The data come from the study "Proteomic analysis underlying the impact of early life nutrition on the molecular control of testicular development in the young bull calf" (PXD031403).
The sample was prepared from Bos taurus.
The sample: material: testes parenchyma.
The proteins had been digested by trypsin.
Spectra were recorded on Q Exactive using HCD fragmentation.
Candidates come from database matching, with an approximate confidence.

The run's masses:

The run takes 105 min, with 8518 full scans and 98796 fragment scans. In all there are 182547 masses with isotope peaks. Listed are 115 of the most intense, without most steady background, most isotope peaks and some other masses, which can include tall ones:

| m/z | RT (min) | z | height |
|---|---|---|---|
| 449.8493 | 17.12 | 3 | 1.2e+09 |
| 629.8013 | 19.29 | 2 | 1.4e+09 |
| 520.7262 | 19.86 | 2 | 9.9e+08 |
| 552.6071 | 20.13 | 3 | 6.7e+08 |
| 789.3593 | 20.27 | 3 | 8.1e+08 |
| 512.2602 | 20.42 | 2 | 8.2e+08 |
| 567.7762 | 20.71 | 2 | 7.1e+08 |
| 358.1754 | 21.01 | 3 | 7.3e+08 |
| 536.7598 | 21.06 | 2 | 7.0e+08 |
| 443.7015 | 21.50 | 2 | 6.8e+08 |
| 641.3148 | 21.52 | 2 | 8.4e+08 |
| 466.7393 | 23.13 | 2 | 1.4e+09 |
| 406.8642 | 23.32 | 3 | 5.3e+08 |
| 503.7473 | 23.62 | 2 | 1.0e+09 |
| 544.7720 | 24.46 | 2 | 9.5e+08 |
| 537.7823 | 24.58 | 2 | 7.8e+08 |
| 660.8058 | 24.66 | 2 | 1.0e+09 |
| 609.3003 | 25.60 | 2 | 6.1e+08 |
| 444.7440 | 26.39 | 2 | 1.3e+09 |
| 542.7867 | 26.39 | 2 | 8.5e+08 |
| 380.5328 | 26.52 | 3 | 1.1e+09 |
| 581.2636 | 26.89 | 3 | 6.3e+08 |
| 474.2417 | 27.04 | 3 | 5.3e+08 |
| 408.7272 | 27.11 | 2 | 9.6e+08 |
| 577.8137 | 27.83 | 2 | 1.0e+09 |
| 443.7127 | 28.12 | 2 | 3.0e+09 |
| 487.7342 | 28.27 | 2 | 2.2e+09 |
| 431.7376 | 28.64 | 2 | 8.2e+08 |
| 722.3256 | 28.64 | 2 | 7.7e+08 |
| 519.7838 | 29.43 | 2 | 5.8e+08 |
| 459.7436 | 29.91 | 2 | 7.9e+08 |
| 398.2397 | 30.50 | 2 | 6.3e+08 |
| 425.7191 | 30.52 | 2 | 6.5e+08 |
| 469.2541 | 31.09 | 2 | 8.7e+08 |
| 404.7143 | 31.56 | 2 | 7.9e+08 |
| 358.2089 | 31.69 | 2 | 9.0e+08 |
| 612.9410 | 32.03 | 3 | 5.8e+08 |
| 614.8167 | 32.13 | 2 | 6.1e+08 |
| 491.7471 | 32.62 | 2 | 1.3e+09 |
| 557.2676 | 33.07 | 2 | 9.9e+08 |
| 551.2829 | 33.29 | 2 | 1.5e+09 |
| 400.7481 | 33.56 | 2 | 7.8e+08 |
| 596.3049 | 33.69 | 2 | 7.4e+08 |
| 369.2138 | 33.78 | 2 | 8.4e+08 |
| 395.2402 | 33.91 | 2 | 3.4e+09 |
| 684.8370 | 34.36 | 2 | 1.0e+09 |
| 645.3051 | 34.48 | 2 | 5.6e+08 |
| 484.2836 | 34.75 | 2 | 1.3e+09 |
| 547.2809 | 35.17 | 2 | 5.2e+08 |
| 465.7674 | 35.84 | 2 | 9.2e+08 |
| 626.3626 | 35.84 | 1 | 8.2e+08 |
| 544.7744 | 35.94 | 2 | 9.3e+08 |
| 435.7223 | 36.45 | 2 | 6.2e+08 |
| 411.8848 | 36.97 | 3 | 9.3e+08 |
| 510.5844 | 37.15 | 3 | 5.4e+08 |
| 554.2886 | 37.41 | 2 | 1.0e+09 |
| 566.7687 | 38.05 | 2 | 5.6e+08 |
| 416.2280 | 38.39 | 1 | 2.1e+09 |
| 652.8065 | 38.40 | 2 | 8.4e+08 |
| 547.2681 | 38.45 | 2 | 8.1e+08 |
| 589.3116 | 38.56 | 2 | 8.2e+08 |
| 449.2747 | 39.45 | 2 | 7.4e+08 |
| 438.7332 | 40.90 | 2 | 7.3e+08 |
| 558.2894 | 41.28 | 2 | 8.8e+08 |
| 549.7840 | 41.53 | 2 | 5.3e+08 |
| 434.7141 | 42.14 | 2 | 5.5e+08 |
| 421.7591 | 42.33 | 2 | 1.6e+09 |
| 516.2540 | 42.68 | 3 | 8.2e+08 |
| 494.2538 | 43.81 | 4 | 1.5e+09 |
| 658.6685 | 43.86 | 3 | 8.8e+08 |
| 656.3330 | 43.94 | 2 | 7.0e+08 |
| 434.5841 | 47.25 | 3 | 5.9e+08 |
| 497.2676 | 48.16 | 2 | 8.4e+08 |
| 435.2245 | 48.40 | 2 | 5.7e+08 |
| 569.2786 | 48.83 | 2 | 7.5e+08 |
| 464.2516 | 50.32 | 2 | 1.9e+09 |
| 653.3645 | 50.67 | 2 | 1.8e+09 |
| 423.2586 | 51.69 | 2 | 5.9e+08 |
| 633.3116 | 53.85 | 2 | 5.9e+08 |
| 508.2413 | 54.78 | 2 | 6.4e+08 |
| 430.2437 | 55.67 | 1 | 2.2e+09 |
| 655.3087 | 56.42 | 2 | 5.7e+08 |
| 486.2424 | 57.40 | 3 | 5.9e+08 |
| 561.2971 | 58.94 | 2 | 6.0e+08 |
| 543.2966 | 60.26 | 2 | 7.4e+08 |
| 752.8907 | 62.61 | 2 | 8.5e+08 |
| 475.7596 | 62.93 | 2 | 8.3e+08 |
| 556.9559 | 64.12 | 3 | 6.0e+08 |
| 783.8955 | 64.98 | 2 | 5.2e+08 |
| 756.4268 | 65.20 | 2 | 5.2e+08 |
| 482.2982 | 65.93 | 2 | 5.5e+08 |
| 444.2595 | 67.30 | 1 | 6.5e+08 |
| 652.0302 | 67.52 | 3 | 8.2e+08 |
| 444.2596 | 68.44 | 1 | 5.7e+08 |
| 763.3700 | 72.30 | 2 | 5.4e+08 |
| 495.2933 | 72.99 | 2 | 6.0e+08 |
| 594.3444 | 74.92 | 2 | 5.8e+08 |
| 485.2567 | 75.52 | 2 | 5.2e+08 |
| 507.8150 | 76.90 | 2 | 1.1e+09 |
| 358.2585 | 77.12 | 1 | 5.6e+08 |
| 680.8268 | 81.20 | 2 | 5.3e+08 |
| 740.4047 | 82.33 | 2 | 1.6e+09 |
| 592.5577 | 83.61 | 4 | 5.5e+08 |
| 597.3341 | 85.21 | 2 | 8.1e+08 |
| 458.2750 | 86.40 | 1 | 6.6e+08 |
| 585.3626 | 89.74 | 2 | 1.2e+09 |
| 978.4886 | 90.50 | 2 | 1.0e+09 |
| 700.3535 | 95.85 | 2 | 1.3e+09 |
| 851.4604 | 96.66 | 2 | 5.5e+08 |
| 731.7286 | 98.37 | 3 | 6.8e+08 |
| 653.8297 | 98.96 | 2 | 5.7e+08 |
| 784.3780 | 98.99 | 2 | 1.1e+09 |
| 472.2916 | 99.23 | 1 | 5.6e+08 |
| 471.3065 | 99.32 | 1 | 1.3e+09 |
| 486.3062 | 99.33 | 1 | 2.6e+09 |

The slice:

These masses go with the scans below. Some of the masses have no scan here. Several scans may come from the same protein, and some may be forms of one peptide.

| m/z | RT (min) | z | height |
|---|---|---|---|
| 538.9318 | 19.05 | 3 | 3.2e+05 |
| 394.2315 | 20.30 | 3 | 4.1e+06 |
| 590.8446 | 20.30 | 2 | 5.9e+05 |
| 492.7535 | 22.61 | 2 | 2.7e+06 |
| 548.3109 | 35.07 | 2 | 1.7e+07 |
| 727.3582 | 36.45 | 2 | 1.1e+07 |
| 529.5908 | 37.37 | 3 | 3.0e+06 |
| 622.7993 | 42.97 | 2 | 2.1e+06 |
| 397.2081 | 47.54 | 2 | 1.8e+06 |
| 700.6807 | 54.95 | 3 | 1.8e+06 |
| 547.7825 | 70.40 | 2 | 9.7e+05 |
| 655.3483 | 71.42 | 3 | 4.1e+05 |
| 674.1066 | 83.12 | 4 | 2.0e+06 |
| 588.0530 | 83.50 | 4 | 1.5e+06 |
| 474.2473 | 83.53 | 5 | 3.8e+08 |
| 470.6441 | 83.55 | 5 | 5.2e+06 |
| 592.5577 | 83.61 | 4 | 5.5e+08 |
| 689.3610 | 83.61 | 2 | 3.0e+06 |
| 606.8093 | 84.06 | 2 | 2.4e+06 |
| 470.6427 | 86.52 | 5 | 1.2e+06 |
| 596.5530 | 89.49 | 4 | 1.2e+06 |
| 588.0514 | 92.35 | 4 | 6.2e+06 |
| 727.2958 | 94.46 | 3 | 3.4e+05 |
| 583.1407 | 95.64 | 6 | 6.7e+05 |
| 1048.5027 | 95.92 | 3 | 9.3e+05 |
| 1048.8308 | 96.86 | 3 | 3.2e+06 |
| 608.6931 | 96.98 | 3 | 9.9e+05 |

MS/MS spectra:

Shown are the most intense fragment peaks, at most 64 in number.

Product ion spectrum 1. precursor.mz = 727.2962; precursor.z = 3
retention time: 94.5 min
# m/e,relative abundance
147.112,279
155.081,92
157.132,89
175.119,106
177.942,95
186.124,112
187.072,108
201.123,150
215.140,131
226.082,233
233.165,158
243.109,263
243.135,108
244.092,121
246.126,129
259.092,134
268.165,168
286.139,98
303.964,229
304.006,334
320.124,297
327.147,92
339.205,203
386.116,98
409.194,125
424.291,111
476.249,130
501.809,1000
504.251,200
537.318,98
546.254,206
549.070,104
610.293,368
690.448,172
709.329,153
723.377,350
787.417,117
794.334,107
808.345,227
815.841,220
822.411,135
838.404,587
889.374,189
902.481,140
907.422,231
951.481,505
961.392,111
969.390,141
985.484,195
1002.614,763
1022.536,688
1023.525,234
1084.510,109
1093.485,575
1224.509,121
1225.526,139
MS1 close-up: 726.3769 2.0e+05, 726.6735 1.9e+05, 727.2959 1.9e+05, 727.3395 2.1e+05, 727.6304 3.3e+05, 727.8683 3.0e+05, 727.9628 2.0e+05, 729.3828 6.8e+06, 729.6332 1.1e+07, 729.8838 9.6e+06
Leading candidate: NQC[Carbamidomethyl]FGGEYMGEVFDHMMK (prob. 0.99)
Ion assignments:
y1	147.112
b2-NH3	226.082
b2	243.109
int(GGE)	244.092
int(GEV)	286.139
b3-NH3	386.116
y3	409.194
y4	546.254
y6	808.345
y14 2+	815.841
y15 2+	889.374
y7	907.422
y16 2+	969.390
y9	1093.485
y10	1224.509
Likely interfering peptide: GDFIALDLGGSSFR [z=2] - y1 175.119, b3 320.124, y6 610.293, y7 723.377, y8 838.404

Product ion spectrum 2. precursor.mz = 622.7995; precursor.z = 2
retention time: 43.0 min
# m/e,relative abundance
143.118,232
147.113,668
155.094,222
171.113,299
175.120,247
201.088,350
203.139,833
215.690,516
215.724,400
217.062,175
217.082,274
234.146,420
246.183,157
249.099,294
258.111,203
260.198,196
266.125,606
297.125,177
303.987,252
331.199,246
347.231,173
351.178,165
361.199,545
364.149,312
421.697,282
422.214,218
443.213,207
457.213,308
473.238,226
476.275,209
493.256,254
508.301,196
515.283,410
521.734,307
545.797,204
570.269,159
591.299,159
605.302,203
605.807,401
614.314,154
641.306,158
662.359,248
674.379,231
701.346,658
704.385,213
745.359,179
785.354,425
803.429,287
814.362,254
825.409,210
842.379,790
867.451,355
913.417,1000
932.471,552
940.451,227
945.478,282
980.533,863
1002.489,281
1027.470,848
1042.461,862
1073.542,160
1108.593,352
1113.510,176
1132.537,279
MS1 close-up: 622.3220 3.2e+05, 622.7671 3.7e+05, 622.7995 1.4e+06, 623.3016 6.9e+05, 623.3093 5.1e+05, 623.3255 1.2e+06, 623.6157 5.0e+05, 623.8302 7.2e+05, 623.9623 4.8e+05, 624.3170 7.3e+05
Leading candidate: VGGHAAEYGAEAL (prob. 0.99)
Ion assignments:
y2	203.139
int(GAE)	258.111
int(GHA)	266.125
b4	351.178
int(AEY)	364.149
b9 2+	421.697
b5	422.214
b10 2+	457.213
b6	493.256
b11 2+	521.734
b8	785.354
b9	842.379
b10	913.417
b11	1042.461

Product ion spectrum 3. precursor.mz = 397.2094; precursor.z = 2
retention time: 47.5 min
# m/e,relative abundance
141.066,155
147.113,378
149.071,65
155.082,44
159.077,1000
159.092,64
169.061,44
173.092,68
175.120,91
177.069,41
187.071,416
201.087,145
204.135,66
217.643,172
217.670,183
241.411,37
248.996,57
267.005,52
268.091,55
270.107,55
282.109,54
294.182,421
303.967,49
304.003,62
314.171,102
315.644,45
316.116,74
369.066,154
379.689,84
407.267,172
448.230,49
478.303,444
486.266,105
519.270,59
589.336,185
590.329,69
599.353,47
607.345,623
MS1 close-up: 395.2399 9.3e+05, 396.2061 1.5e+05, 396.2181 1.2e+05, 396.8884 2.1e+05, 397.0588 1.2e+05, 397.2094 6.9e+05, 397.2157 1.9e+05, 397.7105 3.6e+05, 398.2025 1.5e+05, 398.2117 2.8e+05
Leading candidate: DAEALFK (prob. 0.99)
Ion assignments:
y1	147.113
a2	159.077
b2-H2O	169.061
int(AE-CO)	173.092
b2	187.071
int(AE)	201.087
y2	294.182
int(EAL)	314.171
b3	316.116
y3	407.267
y4	478.303
y5-H2O	589.336
y5	607.345

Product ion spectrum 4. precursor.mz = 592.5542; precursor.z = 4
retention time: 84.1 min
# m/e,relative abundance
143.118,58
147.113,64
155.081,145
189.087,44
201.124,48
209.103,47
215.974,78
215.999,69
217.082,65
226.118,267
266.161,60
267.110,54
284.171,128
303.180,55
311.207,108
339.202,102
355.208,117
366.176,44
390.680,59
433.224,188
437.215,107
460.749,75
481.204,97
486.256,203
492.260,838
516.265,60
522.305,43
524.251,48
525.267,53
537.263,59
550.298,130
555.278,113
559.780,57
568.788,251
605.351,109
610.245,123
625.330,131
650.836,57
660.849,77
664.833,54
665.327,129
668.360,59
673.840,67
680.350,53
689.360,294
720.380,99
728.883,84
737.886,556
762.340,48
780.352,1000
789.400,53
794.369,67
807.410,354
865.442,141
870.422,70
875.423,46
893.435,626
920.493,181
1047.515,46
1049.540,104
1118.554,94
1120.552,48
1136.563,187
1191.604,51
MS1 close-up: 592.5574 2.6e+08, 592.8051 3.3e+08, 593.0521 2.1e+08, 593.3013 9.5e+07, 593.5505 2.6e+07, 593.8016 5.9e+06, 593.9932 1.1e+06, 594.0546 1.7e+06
Leading candidate: AVEHLDDLPGALSELSDLHAHK (prob. 0.99)
Ion assignments:
a2	143.118
y1	147.113
int(PG)	155.081
int(SE-CO)	189.087
int(LS)	201.124
int(HA)	209.103
int(SE)	217.082
int(PGA)	226.118
y2-H2O	266.161
int(EH)	267.110
y2	284.171
y5 2+	303.180
int(LPGA)	339.202
y3	355.208
int(VEH)	366.176
b7 2+	390.680
b4	437.215
y8 2+	460.749
int(HLDD)	481.204
y9-H2O 2+	516.265
a5	522.305
y9 2+	525.267
b5	550.298
int(PGALSE)	555.278
b11 2+	559.780
y10 2+	568.788
y5	605.351
y11 2+	625.330
b13-H2O 2+	650.836
y12 2+	660.849
b6	665.327
y13-H2O 2+	680.350
y13 2+	689.360
y6	720.380
y14-H2O 2+	728.883
y14 2+	737.886
b7-H2O	762.340
b7	780.352
y7-H2O	789.400
y7	807.410
a8	865.442
b8-H2O	875.423
b8	893.435
y8	920.493
b10	1047.515
y9	1049.540
b11	1118.554
y10	1136.563

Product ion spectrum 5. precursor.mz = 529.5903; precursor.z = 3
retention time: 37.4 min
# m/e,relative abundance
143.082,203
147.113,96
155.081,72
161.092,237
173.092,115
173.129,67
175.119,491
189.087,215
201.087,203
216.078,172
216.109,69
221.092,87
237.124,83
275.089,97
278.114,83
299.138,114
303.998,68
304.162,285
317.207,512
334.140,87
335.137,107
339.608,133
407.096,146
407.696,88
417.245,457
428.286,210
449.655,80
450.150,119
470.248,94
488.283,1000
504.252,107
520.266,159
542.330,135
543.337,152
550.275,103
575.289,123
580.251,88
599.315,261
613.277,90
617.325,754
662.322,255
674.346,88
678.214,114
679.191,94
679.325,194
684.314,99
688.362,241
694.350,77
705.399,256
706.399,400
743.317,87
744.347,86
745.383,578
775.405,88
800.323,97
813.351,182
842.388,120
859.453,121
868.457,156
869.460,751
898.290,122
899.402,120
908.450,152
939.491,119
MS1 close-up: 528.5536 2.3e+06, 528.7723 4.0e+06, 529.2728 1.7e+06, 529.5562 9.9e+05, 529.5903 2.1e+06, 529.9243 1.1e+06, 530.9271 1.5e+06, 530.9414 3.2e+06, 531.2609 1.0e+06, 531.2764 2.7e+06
Leading candidate: VGGH[Carbamidomethyl]AAEYGAEALER (prob. 0.65)
Ion assignments:
y1	175.119
y2	304.162
y3	417.245
y4	488.283
b6	550.275
y5-H2O	599.315
y5	617.325
y6	688.362
y14 2+	744.347
y7	745.383
b8	842.388
b9	899.402
y8	908.450

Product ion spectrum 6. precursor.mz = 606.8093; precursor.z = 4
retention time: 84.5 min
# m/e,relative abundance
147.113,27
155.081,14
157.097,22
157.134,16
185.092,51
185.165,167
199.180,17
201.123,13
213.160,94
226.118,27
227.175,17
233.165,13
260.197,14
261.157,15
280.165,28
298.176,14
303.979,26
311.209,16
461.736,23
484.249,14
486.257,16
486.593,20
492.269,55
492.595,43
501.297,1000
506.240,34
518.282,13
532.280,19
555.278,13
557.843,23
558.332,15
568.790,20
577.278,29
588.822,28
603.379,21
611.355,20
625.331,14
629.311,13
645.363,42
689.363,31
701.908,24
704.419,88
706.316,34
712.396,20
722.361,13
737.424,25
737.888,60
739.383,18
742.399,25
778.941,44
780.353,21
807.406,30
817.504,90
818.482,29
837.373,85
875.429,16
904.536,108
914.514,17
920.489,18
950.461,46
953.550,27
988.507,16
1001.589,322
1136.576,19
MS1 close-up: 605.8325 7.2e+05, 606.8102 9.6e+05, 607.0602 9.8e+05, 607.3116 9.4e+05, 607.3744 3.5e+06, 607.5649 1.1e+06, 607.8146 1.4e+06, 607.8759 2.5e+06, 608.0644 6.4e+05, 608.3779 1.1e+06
Leading candidate: AVEH[Carbamidomethyl]LDDLPGALSELSDLHAHK (prob. 0.25); or AVE[Carbamidomethyl]HLDDLPGALSELSDLHAHK (prob. 0.05)
Positional isomers that this scan does not fully resolve.
Ion assignments, taking the likeliest candidate:
y1	147.113
y4	492.269
y10 2+	568.790
y11 2+	625.331
y13 2+	689.363
y14 2+	737.888
y7	807.406
b7	837.373
y8	920.489
b8	950.461
y10	1136.576

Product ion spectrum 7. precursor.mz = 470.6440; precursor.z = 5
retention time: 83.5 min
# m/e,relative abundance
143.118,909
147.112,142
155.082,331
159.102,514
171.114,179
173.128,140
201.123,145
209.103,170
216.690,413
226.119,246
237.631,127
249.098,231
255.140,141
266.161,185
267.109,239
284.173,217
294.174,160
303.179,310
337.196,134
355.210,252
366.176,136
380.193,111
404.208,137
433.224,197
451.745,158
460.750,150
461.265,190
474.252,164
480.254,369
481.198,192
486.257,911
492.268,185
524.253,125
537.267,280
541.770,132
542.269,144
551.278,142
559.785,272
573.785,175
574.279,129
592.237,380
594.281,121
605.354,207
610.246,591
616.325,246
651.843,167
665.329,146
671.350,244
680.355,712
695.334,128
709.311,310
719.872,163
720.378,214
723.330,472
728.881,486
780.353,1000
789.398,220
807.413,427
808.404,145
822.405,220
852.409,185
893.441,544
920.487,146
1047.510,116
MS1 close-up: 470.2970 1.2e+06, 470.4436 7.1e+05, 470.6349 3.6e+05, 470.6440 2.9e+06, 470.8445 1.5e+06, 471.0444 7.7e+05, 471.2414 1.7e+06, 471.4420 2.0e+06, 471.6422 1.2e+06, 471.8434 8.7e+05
Leading candidate: no reliable match

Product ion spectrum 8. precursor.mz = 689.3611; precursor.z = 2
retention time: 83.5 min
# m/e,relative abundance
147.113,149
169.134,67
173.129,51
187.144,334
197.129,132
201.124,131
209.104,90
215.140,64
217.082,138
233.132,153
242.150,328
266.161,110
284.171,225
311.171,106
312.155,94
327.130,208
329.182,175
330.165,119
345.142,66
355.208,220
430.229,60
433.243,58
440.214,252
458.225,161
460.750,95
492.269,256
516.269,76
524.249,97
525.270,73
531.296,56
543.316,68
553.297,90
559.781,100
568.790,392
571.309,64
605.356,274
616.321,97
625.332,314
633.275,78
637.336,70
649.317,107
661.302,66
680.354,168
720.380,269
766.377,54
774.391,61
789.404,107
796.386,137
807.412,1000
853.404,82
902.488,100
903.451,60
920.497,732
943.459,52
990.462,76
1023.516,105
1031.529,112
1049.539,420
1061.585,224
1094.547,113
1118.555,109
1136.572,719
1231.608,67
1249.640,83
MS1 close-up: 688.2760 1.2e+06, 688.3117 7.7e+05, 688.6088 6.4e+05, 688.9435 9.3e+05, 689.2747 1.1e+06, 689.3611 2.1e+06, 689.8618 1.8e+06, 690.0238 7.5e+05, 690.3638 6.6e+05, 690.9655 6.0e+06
Against scan 4, this peptide measures about 989.48 Da lighter. The two peak together, so the shorter may have broken off the longer in the ion source. Recurring here: scan 4's y7, y8, y8 2+, y9, y9 2+, y10, y10 2+ and y11 2+.
Leading candidate: GALSELSDLHAHK (prob. 0.99)
Ion assignments:
y1	147.113
int(LS-CO)	173.129
int(LS)	201.124
int(HA)	209.104
int(SE)	217.082
b3	242.150
y2-H2O	266.161
y2	284.171
b4-H2O	311.171
int(LSE-H2O)	312.155
b4	329.182
int(LSE)	330.165
y3	355.208
a5	430.229
b5-H2O	440.214
b5	458.225
y8 2+	460.750
y4	492.269
y9-H2O 2+	516.269
y9 2+	525.270
a6	543.316
b6-H2O	553.297
y10-H2O 2+	559.781
y10 2+	568.790
b6	571.309
y5	605.356
y11-H2O 2+	616.321
y11 2+	625.332
parent-H2O 2+	680.354
y6	720.380
y7-H2O	789.404
y7	807.412
y8-H2O	902.488
y8	920.497
b10	1023.516
y9-H2O	1031.529
y9	1049.539
b11	1094.547
y10-H2O	1118.555
y10	1136.572
b12	1231.608

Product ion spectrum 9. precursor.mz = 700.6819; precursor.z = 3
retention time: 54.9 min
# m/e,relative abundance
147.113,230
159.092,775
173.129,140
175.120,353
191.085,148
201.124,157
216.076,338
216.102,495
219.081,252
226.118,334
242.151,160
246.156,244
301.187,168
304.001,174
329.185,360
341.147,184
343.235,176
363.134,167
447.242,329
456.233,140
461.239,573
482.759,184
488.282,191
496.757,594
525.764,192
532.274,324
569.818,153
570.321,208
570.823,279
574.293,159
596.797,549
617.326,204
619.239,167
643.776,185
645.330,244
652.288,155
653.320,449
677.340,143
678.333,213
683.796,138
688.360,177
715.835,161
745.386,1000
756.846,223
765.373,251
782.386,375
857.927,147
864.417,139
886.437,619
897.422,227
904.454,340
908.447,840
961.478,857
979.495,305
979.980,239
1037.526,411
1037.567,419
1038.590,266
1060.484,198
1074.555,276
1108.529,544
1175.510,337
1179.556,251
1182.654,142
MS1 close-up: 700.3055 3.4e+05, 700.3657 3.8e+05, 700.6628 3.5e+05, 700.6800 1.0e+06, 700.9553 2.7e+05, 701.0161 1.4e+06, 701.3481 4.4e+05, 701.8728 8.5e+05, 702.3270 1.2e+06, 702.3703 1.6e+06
Leading candidate: AAWGK[Carbamidomethyl]VGGHAAEYGAEALER (prob. 0.90)
Ion assignments:
Imm-W	159.092
y1	175.120
b9 2+	461.239
y4	488.282
b10 2+	496.757
b11 2+	532.274
b12 2+	596.797
y5	617.326
y18 3+	653.320
b13 2+	678.333
y6	688.360
y14 2+	715.835
y7	745.386
y15 2+	765.373
y16 2+	857.927
y17 2+	886.437
b9-NH3	904.454
y8	908.447
y18 2+	979.495
y10	1108.529
y11	1179.556

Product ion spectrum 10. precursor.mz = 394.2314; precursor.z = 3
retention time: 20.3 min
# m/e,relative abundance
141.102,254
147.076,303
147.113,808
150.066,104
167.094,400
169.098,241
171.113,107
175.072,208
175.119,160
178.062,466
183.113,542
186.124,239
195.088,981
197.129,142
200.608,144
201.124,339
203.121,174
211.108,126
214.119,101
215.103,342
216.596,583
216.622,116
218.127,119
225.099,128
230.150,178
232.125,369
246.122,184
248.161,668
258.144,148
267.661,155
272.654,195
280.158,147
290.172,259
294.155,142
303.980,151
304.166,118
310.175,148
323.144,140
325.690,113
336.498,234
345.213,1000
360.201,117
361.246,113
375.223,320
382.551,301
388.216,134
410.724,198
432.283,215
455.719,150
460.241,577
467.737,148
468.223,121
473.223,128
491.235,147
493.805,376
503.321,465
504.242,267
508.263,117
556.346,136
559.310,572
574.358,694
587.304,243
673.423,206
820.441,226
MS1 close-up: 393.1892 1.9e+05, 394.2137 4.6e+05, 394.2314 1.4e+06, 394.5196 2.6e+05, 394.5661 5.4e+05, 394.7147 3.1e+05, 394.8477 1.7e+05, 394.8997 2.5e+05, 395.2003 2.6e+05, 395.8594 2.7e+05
Leading candidate: GHGAK[Carbamidomethyl]VAAALTK (prob. 0.90)
Ion assignments:
y1	147.113
a2	167.094
b2	195.088
int(AAA)	214.119
y2-H2O	230.150
b5-NH3 2+	246.122
y2	248.161
b6 2+	304.166
b4	323.144
y3	361.246
y11 3+	375.223
b9 2+	410.724
y4	432.283
b5-NH3	491.235
y10 2+	493.805
y5	503.321
b5	508.263
y6-H2O	556.346
y6	574.358
y7	673.423
b9	820.441

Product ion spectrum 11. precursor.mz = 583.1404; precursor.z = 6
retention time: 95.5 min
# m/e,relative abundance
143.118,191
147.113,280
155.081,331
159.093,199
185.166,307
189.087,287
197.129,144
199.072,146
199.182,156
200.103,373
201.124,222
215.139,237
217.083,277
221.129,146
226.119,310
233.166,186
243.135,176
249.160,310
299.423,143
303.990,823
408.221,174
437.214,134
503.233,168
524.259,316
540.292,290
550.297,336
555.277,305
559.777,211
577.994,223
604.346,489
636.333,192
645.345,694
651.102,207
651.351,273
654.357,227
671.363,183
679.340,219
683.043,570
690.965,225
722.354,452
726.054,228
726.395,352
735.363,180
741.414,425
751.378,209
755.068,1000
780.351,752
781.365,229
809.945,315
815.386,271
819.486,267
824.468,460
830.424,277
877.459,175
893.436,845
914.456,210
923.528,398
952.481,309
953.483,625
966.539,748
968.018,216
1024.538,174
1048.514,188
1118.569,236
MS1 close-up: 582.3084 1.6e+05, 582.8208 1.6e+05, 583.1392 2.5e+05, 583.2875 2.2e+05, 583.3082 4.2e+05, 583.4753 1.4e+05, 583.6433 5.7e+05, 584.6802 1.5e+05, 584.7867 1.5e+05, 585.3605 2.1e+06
Against scan 4, the neutral mass is about 1126.61 Da heavier. Shared peaks include that scan's b4, b5, b7, b8, b11 2+ and y1.
Leading candidate: AVEHLDDLPGALSELSDLHAHK[Carboxymethyl]LRVDPVNFK (prob. 0.65)
Ion assignments:
a2	143.118
y1	147.113
int(PGA)	226.119
y3	408.221
b4	437.214
b10 2+	524.259
b5	550.297
int(PGALSE)	555.277
b11 2+	559.777
y14 3+	577.994
y5	604.346
y16 3+	645.345
y17 3+	683.043
y18 3+	726.054
y18 3+ isotope	726.395
y12 2+	741.414
y19 3+	755.068
b7	780.351
y13 2+	809.945
b8	893.436

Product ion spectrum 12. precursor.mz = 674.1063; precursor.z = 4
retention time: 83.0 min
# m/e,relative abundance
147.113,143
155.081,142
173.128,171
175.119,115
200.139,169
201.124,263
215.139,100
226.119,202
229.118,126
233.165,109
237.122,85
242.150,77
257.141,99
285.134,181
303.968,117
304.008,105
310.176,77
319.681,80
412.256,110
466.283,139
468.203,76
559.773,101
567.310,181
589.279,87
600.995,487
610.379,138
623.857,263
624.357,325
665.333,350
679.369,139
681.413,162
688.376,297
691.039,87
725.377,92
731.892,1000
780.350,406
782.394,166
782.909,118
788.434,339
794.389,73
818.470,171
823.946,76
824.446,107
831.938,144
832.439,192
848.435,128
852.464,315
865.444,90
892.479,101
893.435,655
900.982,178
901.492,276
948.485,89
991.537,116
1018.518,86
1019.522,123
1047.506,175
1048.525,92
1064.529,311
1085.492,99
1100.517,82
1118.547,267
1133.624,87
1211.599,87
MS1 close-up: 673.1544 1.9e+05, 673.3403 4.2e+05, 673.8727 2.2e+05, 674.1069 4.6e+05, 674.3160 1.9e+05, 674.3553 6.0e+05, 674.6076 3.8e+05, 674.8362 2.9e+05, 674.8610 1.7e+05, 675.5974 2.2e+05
Relative to scan 4, this peptide measures about 326.21 Da heavier. The peaks in common include scan 4's b6, b7, b8, b10, b11 and b11 2+. Shifted by that mass, divided by the ion's charge: scan 4's y2 to 610.379 (y4 here), y3 to 681.413 (y5 here), y5 2+ to 466.283 (y7 2+ here), y7 to 1133.624 (y9 here), y8 2+ to 623.857 (y10 2+ here).
Leading candidate: AVEHLDDLPGALSELSDLHAHK[Carbamidomethyl]LR (prob. 0.60); or AVEHLDDLPGALSELSDLHAH[Carbamidomethyl]KLR (prob. 0.10)
Positional isomers that this scan does not fully resolve.
Ion assignments, taking the likeliest candidate:
int(PG)	155.081
int(LS-CO)	173.128
y1	175.119
int(LS)	201.124
int(PGA)	226.119
int(VE)	229.118
int(GAL)	242.150
y7 2+	466.283
b11 2+	559.773
y9 2+	567.310
y16 3+	600.995
y4	610.379
y10 2+	623.857
y10 2+ isotope	624.357
b6	665.333
y11-H2O 2+	679.369
y5	681.413
y11 2+	688.376
y12 2+	731.892
b7	780.350
y13 2+	788.434
y6	818.470
y14 2+	823.946
y14 2+ isotope	824.446
y15 2+	852.464
a8	865.444
y16-NH3 2+	892.479
b8	893.435
y16 2+	900.982
b10	1047.506
b11	1118.547
y9	1133.624

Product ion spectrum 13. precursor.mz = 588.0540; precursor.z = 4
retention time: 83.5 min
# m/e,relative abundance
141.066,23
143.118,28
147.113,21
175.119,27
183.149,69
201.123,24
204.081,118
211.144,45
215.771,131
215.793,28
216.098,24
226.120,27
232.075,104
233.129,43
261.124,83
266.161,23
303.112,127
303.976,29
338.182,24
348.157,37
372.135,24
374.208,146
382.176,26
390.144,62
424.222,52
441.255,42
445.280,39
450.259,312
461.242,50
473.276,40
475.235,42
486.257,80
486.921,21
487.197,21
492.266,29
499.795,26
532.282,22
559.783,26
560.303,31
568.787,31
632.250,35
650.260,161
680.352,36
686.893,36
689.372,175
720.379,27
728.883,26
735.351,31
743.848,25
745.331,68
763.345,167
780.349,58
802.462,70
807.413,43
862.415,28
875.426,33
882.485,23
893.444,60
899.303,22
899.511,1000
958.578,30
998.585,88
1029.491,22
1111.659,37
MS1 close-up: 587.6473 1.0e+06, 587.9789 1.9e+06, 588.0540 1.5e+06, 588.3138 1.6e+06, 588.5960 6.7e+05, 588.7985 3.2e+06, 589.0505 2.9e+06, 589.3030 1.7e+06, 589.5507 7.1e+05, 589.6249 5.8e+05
Leading candidate: unassigned

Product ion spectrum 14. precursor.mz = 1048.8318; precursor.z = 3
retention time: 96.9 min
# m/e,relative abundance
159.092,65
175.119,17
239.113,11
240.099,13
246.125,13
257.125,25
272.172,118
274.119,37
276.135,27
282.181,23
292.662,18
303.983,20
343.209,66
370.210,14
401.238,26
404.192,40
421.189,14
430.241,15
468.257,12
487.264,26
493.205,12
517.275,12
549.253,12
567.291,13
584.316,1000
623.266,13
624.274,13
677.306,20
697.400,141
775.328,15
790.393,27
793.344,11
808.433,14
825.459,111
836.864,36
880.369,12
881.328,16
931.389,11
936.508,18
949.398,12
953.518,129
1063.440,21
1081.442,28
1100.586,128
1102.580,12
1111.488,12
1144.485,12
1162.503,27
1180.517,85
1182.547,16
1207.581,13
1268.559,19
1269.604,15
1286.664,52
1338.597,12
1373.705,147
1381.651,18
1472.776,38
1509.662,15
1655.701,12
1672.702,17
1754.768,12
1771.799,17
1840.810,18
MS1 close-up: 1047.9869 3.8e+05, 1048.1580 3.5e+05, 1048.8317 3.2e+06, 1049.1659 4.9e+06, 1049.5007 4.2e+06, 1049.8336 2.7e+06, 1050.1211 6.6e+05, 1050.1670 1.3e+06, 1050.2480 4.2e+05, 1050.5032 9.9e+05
Leading candidate: unknown

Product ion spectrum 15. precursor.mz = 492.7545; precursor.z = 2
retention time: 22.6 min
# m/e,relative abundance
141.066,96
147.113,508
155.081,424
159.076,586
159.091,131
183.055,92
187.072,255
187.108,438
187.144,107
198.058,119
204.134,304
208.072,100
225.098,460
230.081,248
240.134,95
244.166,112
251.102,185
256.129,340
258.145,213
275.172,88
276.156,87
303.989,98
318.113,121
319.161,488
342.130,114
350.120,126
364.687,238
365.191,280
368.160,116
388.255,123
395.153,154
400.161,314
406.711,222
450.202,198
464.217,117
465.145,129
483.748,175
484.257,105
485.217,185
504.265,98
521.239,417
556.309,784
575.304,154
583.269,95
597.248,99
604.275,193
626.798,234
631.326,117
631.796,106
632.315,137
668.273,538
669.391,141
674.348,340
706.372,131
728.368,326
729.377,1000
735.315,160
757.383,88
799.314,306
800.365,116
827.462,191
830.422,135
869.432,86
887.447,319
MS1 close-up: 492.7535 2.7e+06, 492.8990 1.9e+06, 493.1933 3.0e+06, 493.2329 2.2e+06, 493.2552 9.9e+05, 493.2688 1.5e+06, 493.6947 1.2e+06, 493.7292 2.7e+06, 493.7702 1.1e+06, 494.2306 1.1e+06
Leading candidate: PGTPEDLQK (prob. 0.99)
Ion assignments:
y1	147.113
b2	155.081
b3	256.129
y2-NH3	258.145
y2	275.172
int(PED)	342.130
y6 2+	365.191
y3	388.255
y7-H2O 2+	406.711
b5-H2O	464.217
parent-H2O 2+	483.748
int(PEDLQ)	583.269
b6	597.248
y5	632.315
y6	729.377
y7	830.422
y8-H2O	869.432
y8	887.447

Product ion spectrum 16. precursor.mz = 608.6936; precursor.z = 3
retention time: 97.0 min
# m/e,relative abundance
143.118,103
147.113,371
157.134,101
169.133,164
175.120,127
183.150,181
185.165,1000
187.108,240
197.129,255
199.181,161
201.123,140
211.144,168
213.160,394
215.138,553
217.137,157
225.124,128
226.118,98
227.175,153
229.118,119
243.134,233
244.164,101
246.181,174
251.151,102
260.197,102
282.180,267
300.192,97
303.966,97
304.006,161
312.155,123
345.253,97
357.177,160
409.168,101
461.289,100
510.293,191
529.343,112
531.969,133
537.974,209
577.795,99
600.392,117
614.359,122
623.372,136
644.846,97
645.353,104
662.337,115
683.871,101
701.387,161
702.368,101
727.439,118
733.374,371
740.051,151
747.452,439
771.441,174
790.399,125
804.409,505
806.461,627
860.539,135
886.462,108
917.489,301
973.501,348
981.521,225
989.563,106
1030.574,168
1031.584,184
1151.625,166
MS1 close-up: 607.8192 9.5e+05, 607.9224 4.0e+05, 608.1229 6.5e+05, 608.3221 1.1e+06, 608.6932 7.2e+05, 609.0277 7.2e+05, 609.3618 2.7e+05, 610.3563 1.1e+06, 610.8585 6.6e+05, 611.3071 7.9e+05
Leading candidate: VLPILHGLGTDSYLVVK (prob. 0.99)
Ion assignments:
y1	147.113
a2	185.165
b2	213.160
y2	246.181
y3	345.253
int(PILH)	461.289
y15 3+	537.974
y12 2+	644.846
y12 2+ isotope	645.353
b13 2+	683.871
y13 2+	701.387
y15 2+	806.461
y9	981.521
y11	1151.625

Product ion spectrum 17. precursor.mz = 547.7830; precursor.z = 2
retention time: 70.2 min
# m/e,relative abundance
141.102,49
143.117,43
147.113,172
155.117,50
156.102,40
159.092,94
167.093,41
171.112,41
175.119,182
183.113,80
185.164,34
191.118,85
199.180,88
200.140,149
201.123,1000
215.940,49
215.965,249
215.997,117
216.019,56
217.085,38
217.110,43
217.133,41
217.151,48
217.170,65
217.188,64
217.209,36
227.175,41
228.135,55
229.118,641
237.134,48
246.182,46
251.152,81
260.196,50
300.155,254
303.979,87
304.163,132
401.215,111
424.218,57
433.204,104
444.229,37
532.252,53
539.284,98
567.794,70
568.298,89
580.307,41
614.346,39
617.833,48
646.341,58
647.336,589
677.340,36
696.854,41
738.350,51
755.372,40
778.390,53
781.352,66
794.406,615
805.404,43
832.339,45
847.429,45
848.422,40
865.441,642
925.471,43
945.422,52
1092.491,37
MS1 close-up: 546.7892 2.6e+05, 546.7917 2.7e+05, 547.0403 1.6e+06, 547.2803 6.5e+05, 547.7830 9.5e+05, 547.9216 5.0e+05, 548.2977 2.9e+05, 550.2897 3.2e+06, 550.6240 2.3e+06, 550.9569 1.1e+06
Leading candidate: unknown
Some peaks fit a peptide that may have been co-isolated: DLAFTLEER [z=2] - y1 175.119, b2 229.118, b3 300.155, y2 304.163, y3 433.204, y5 647.336, y6 794.406, y7 865.441

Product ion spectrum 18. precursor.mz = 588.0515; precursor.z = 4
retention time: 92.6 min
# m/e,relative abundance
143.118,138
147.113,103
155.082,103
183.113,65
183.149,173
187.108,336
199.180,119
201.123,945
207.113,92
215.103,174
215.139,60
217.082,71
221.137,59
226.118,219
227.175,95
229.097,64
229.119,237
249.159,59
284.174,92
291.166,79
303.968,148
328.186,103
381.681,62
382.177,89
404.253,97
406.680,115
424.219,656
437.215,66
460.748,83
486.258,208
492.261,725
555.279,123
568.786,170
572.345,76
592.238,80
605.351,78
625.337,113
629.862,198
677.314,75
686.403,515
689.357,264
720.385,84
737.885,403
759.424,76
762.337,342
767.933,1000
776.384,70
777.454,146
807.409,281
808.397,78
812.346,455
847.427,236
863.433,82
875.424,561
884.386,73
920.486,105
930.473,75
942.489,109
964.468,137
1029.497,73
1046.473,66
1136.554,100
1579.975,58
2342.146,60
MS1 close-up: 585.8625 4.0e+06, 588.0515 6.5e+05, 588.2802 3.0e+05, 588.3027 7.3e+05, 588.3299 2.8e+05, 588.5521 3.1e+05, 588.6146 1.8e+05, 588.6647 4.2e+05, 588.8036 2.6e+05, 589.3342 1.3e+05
Leading candidate: AVEHLD[Dehydrated]DLPGALSELSDLHAHK (prob. 0.40); or AVEHLDD[Dehydrated]LPGALSELSDLHAHK (prob. 0.40)
Positional isomers that this scan does not fully resolve.
Ion assignments, taking the likeliest candidate:
a2	143.118
y1	147.113
int(PGA)	226.118
y2	284.174
b7 2+	381.681
b4	437.215
y8 2+	460.748
y4	492.261
int(PGALSE)	555.279
y10 2+	568.786
y5	605.351
y11 2+	625.337
y13 2+	689.357
y6	720.385
y14 2+	737.885
b7	762.337
y7	807.409
a8	847.427
b8	875.424
y8	920.486
b10	1029.497
y10	1136.554

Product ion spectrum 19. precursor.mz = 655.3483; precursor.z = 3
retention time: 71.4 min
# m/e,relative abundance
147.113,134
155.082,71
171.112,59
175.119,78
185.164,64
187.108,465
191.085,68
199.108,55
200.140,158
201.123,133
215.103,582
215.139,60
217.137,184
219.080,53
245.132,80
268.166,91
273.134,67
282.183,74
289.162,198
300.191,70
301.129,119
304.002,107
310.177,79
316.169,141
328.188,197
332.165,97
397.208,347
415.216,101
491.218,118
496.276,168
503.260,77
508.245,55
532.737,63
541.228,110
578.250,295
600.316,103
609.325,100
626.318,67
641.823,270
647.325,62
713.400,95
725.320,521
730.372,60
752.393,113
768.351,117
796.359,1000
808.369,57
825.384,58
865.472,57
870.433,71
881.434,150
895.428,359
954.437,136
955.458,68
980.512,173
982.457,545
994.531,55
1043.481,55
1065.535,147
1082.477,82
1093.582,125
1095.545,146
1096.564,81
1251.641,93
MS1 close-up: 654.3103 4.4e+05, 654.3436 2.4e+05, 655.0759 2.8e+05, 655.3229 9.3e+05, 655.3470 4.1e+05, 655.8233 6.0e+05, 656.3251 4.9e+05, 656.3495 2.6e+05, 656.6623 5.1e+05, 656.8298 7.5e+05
Leading candidate: HYSVILPTVSHSSFVYK (prob. 0.90)
Ion assignments:
y1	147.113
a2	273.134
b2	301.129
y2	310.177
b5	600.316
y11 2+	626.318
b6	713.400
y6	730.372
y11	1251.641
Likely interfering peptide: DVLSVAFSSDNR [z=2] - y1 175.119, b2 215.103, y2 289.162, b3 328.188, b4 415.216, y4 491.218, y5 578.250, y6 725.320, y7 796.359, y8 895.428, y9 982.457, y10 1095.545

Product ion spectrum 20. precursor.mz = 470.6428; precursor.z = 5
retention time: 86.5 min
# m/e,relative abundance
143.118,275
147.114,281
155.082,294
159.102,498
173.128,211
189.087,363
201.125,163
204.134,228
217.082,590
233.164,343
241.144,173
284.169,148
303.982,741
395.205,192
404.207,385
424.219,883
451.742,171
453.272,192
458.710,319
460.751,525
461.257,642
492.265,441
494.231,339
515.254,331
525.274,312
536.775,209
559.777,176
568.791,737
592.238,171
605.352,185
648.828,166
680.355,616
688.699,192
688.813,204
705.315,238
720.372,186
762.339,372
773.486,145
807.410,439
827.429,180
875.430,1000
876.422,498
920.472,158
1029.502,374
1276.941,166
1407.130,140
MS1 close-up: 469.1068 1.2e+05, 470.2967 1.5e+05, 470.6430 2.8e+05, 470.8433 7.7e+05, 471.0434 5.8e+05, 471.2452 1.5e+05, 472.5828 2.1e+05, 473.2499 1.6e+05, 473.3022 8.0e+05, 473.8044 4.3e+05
Leading candidate: AVE[Dehydrated]HLDDLPGALSELSDLHAHK (prob. 0.30); or AVEHLD[Dehydrated]DLPGALSELSDLHAHK (prob. 0.30); or AVEHLDD[Dehydrated]LPGALSELSDLHAHK (prob. 0.30)
Positional isomers that this scan does not fully resolve.
Ion assignments, taking the likeliest candidate:
a2	143.118
y1	147.114
int(PG)	155.082
int(LS-CO)	173.128
int(SE-CO)	189.087
int(LS)	201.125
int(SE)	217.082
y2	284.169
y7-H2O 2+	395.205
y7 2+	404.207
y8-H2O 2+	451.742
y8 2+	460.751
y4	492.265
b10 2+	515.254
y9 2+	525.274
y10-H2O 2+	559.777
y10 2+	568.791
y5	605.352
y13-H2O 2+	680.355
y6	720.372
b7	762.339
y7	807.410
b8	875.430
b18-H2O 2+	920.472
b10	1029.502

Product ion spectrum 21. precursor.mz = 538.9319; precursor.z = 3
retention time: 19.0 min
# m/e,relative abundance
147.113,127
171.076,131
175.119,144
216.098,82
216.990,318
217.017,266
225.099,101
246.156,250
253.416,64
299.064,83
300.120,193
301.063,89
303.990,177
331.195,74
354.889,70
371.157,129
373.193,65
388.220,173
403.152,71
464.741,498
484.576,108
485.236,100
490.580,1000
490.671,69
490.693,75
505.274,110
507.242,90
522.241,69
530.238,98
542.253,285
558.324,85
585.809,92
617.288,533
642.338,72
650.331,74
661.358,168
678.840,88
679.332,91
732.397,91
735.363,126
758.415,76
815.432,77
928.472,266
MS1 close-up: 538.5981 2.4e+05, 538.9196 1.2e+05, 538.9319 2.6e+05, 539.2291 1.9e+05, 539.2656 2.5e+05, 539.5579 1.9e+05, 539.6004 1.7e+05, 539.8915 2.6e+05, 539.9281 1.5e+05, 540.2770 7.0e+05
Leading candidate: unknown

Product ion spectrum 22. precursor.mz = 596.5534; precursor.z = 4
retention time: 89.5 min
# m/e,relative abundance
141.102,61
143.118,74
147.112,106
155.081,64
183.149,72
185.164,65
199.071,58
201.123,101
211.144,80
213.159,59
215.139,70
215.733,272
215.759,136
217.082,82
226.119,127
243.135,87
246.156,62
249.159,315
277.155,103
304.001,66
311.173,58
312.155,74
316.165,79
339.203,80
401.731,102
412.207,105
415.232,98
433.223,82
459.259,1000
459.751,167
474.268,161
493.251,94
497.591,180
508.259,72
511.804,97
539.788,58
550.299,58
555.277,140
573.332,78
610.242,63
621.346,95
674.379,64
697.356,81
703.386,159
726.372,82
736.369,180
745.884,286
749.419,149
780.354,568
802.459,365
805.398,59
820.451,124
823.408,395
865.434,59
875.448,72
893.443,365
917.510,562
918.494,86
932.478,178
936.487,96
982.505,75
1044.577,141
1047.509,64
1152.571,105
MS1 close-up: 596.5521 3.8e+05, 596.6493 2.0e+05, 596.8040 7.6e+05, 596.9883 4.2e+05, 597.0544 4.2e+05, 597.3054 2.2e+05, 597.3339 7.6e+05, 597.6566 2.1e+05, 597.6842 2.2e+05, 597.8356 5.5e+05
Leading candidate: AVEHLDDLPGALSELSDLHAH[Oxidation]K (prob. 0.35); or AVEHLDDLPGALSELSDLH[Oxidation]AHK (prob. 0.35)
Positional isomers that this scan does not fully resolve.
Ion assignments, taking the likeliest candidate:
a2	143.118
y1	147.112
int(PGA)	226.119
y5 2+	311.173
int(LPGA)	339.203
y7 2+	412.207
y14 3+	497.591
y4	508.259
b5	550.299
int(PGALSE)	555.277
y5	621.346
y13 2+	697.356
y6	736.369
y14 2+	745.884
b7	780.354
y7-H2O	805.398
y7	823.408
b8	893.443
y8	936.487
b10	1047.509
y10	1152.571

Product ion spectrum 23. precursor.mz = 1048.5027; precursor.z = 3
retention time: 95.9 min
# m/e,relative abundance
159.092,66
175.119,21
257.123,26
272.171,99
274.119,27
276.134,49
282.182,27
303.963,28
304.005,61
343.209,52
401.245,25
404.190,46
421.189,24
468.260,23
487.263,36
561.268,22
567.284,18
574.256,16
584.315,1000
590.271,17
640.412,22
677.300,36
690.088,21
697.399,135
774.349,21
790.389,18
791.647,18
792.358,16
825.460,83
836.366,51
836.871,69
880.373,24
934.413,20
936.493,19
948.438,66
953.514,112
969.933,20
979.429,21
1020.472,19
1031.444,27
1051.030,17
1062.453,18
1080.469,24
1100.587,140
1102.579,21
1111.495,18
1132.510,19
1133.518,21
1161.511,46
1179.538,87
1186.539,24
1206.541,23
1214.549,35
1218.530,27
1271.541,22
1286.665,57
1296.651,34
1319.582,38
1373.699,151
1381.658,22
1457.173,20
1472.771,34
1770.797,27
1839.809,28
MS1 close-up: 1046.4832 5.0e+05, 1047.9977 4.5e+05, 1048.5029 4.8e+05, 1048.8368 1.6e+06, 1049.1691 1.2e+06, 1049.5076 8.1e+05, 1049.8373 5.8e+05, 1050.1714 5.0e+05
Leading candidate: VSITC[Carbamidomethyl]SGSSSNVGTGNYVSWFQQIPGSAPR (prob. 0.99)
Ion assignments:
Imm-W	159.092
y1	175.119
int(QQ)	257.123
y2	272.171
int(SW)	274.119
int(FQ)	276.134
b3-H2O	282.182
y3	343.209
b4	401.245
int(FQQ)	404.190
int(SWF)	421.189
y9-H2O 2+	468.260
y5	487.263
b5	561.268
y6-NH3	567.284
y6	584.315
int(WFQQ)	590.271
y7	697.399
b8-H2O	774.349
b8	792.358
y8	825.460
y9-NH3	936.493
y9	953.514
b11-H2O	1062.453
b11	1080.469
y10	1100.587
b12-H2O	1161.511
b12	1179.538
b13-H2O	1218.530
y11	1286.665
b14-H2O	1319.582
y12	1373.699
y13	1472.771
b18	1770.797
b19-H2O	1839.809

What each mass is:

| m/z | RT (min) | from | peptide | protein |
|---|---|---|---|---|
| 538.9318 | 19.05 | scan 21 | unknown | - |
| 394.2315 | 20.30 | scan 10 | GHGAK[Carbamidomethyl]VAAALTK | HBA (or a close relative) |
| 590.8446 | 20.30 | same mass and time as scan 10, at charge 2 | GHGAK[Carbamidomethyl]VAAALTK | HBA (or a close relative) |
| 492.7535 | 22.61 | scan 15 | PGTPEDLQK | Uncharacterized protein C3orf26 homolog (Q2T9Y1) |
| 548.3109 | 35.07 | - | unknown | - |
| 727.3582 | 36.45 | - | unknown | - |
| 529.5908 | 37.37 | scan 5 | VGGH[Carbamidomethyl]AAEYGAEALER (uncertain) | HBA (or a close relative), if the peptide is right |
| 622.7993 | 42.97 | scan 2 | VGGHAAEYGAEAL | HBA (or a close relative) |
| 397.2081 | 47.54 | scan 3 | DAEALFK | CASP7 |
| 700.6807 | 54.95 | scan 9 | AAWGK[Carbamidomethyl]VGGHAAEYGAEALER | HBA (or a close relative) |
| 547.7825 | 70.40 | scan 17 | unknown | - |
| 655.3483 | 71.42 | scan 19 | HYSVILPTVSHSSFVYK | ARAP1 |
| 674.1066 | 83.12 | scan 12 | AVEHLDDLPGALSELSDLHAHK[Carbamidomethyl]LR (uncertain) | HBA (or a close relative), if the peptide is right |
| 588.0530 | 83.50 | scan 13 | unknown | - |
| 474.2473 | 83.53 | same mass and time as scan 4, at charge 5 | AVEHLDDLPGALSELSDLHAHK | HBA (or a close relative) |
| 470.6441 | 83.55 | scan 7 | unknown | - |
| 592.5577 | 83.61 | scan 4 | AVEHLDDLPGALSELSDLHAHK | HBA (or a close relative) |
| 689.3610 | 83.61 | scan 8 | GALSELSDLHAHK | HBA (or a close relative) |
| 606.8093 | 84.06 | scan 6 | AVEH[Carbamidomethyl]LDDLPGALSELSDLHAHK (only a guess) | HBA (or a close relative), if the peptide is right |
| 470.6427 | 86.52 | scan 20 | AVE[Dehydrated]HLDDLPGALSELSDLHAHK (site uncertain) | HBA (or a close relative) |
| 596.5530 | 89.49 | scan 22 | AVEHLDDLPGALSELSDLHAH[Oxidation]K (only a guess) | HBA (or a close relative), if the peptide is right |
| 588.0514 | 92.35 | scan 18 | AVEHLD[Dehydrated]DLPGALSELSDLHAHK (site uncertain) | HBA (or a close relative) |
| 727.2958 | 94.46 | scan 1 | NQC[Carbamidomethyl]FGGEYMGEVFDHMMK | USP9X |
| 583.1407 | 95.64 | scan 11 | AVEHLDDLPGALSELSDLHAHK[Carboxymethyl]LRVDPVNFK (uncertain) | HBA (or a close relative), if the peptide is right |
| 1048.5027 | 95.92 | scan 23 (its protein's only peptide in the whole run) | VSITC[Carbamidomethyl]SGSSSNVGTGNYVSWFQQIPGSAPR | Ig lamda chain variable region (A0A6B9SBQ0) (rests on one peptide) |
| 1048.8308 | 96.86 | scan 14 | unknown | - |
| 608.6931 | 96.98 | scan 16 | VLPILHGLGTDSYLVVK | ARAP1 |

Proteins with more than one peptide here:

- Scans 2, 4, 8, 9, 10, 18 and 20: 5 peptides of Hemoglobin subunit alpha (HBA, P01966). These scans cover residues 13-32 and 58-91 of its 142 residues. Scans 5, 6, 11, 12 and 22 may belong here too.
- Scans 16 and 19: 2 peptides of Arf-GAP with Rho-GAP domain, ANK repeat and PH domain-containing protein 1 (ARAP1, A0AAA9SWJ0). These scans cover residues 1026-1042 and 1531-1547 of its 1740 residues.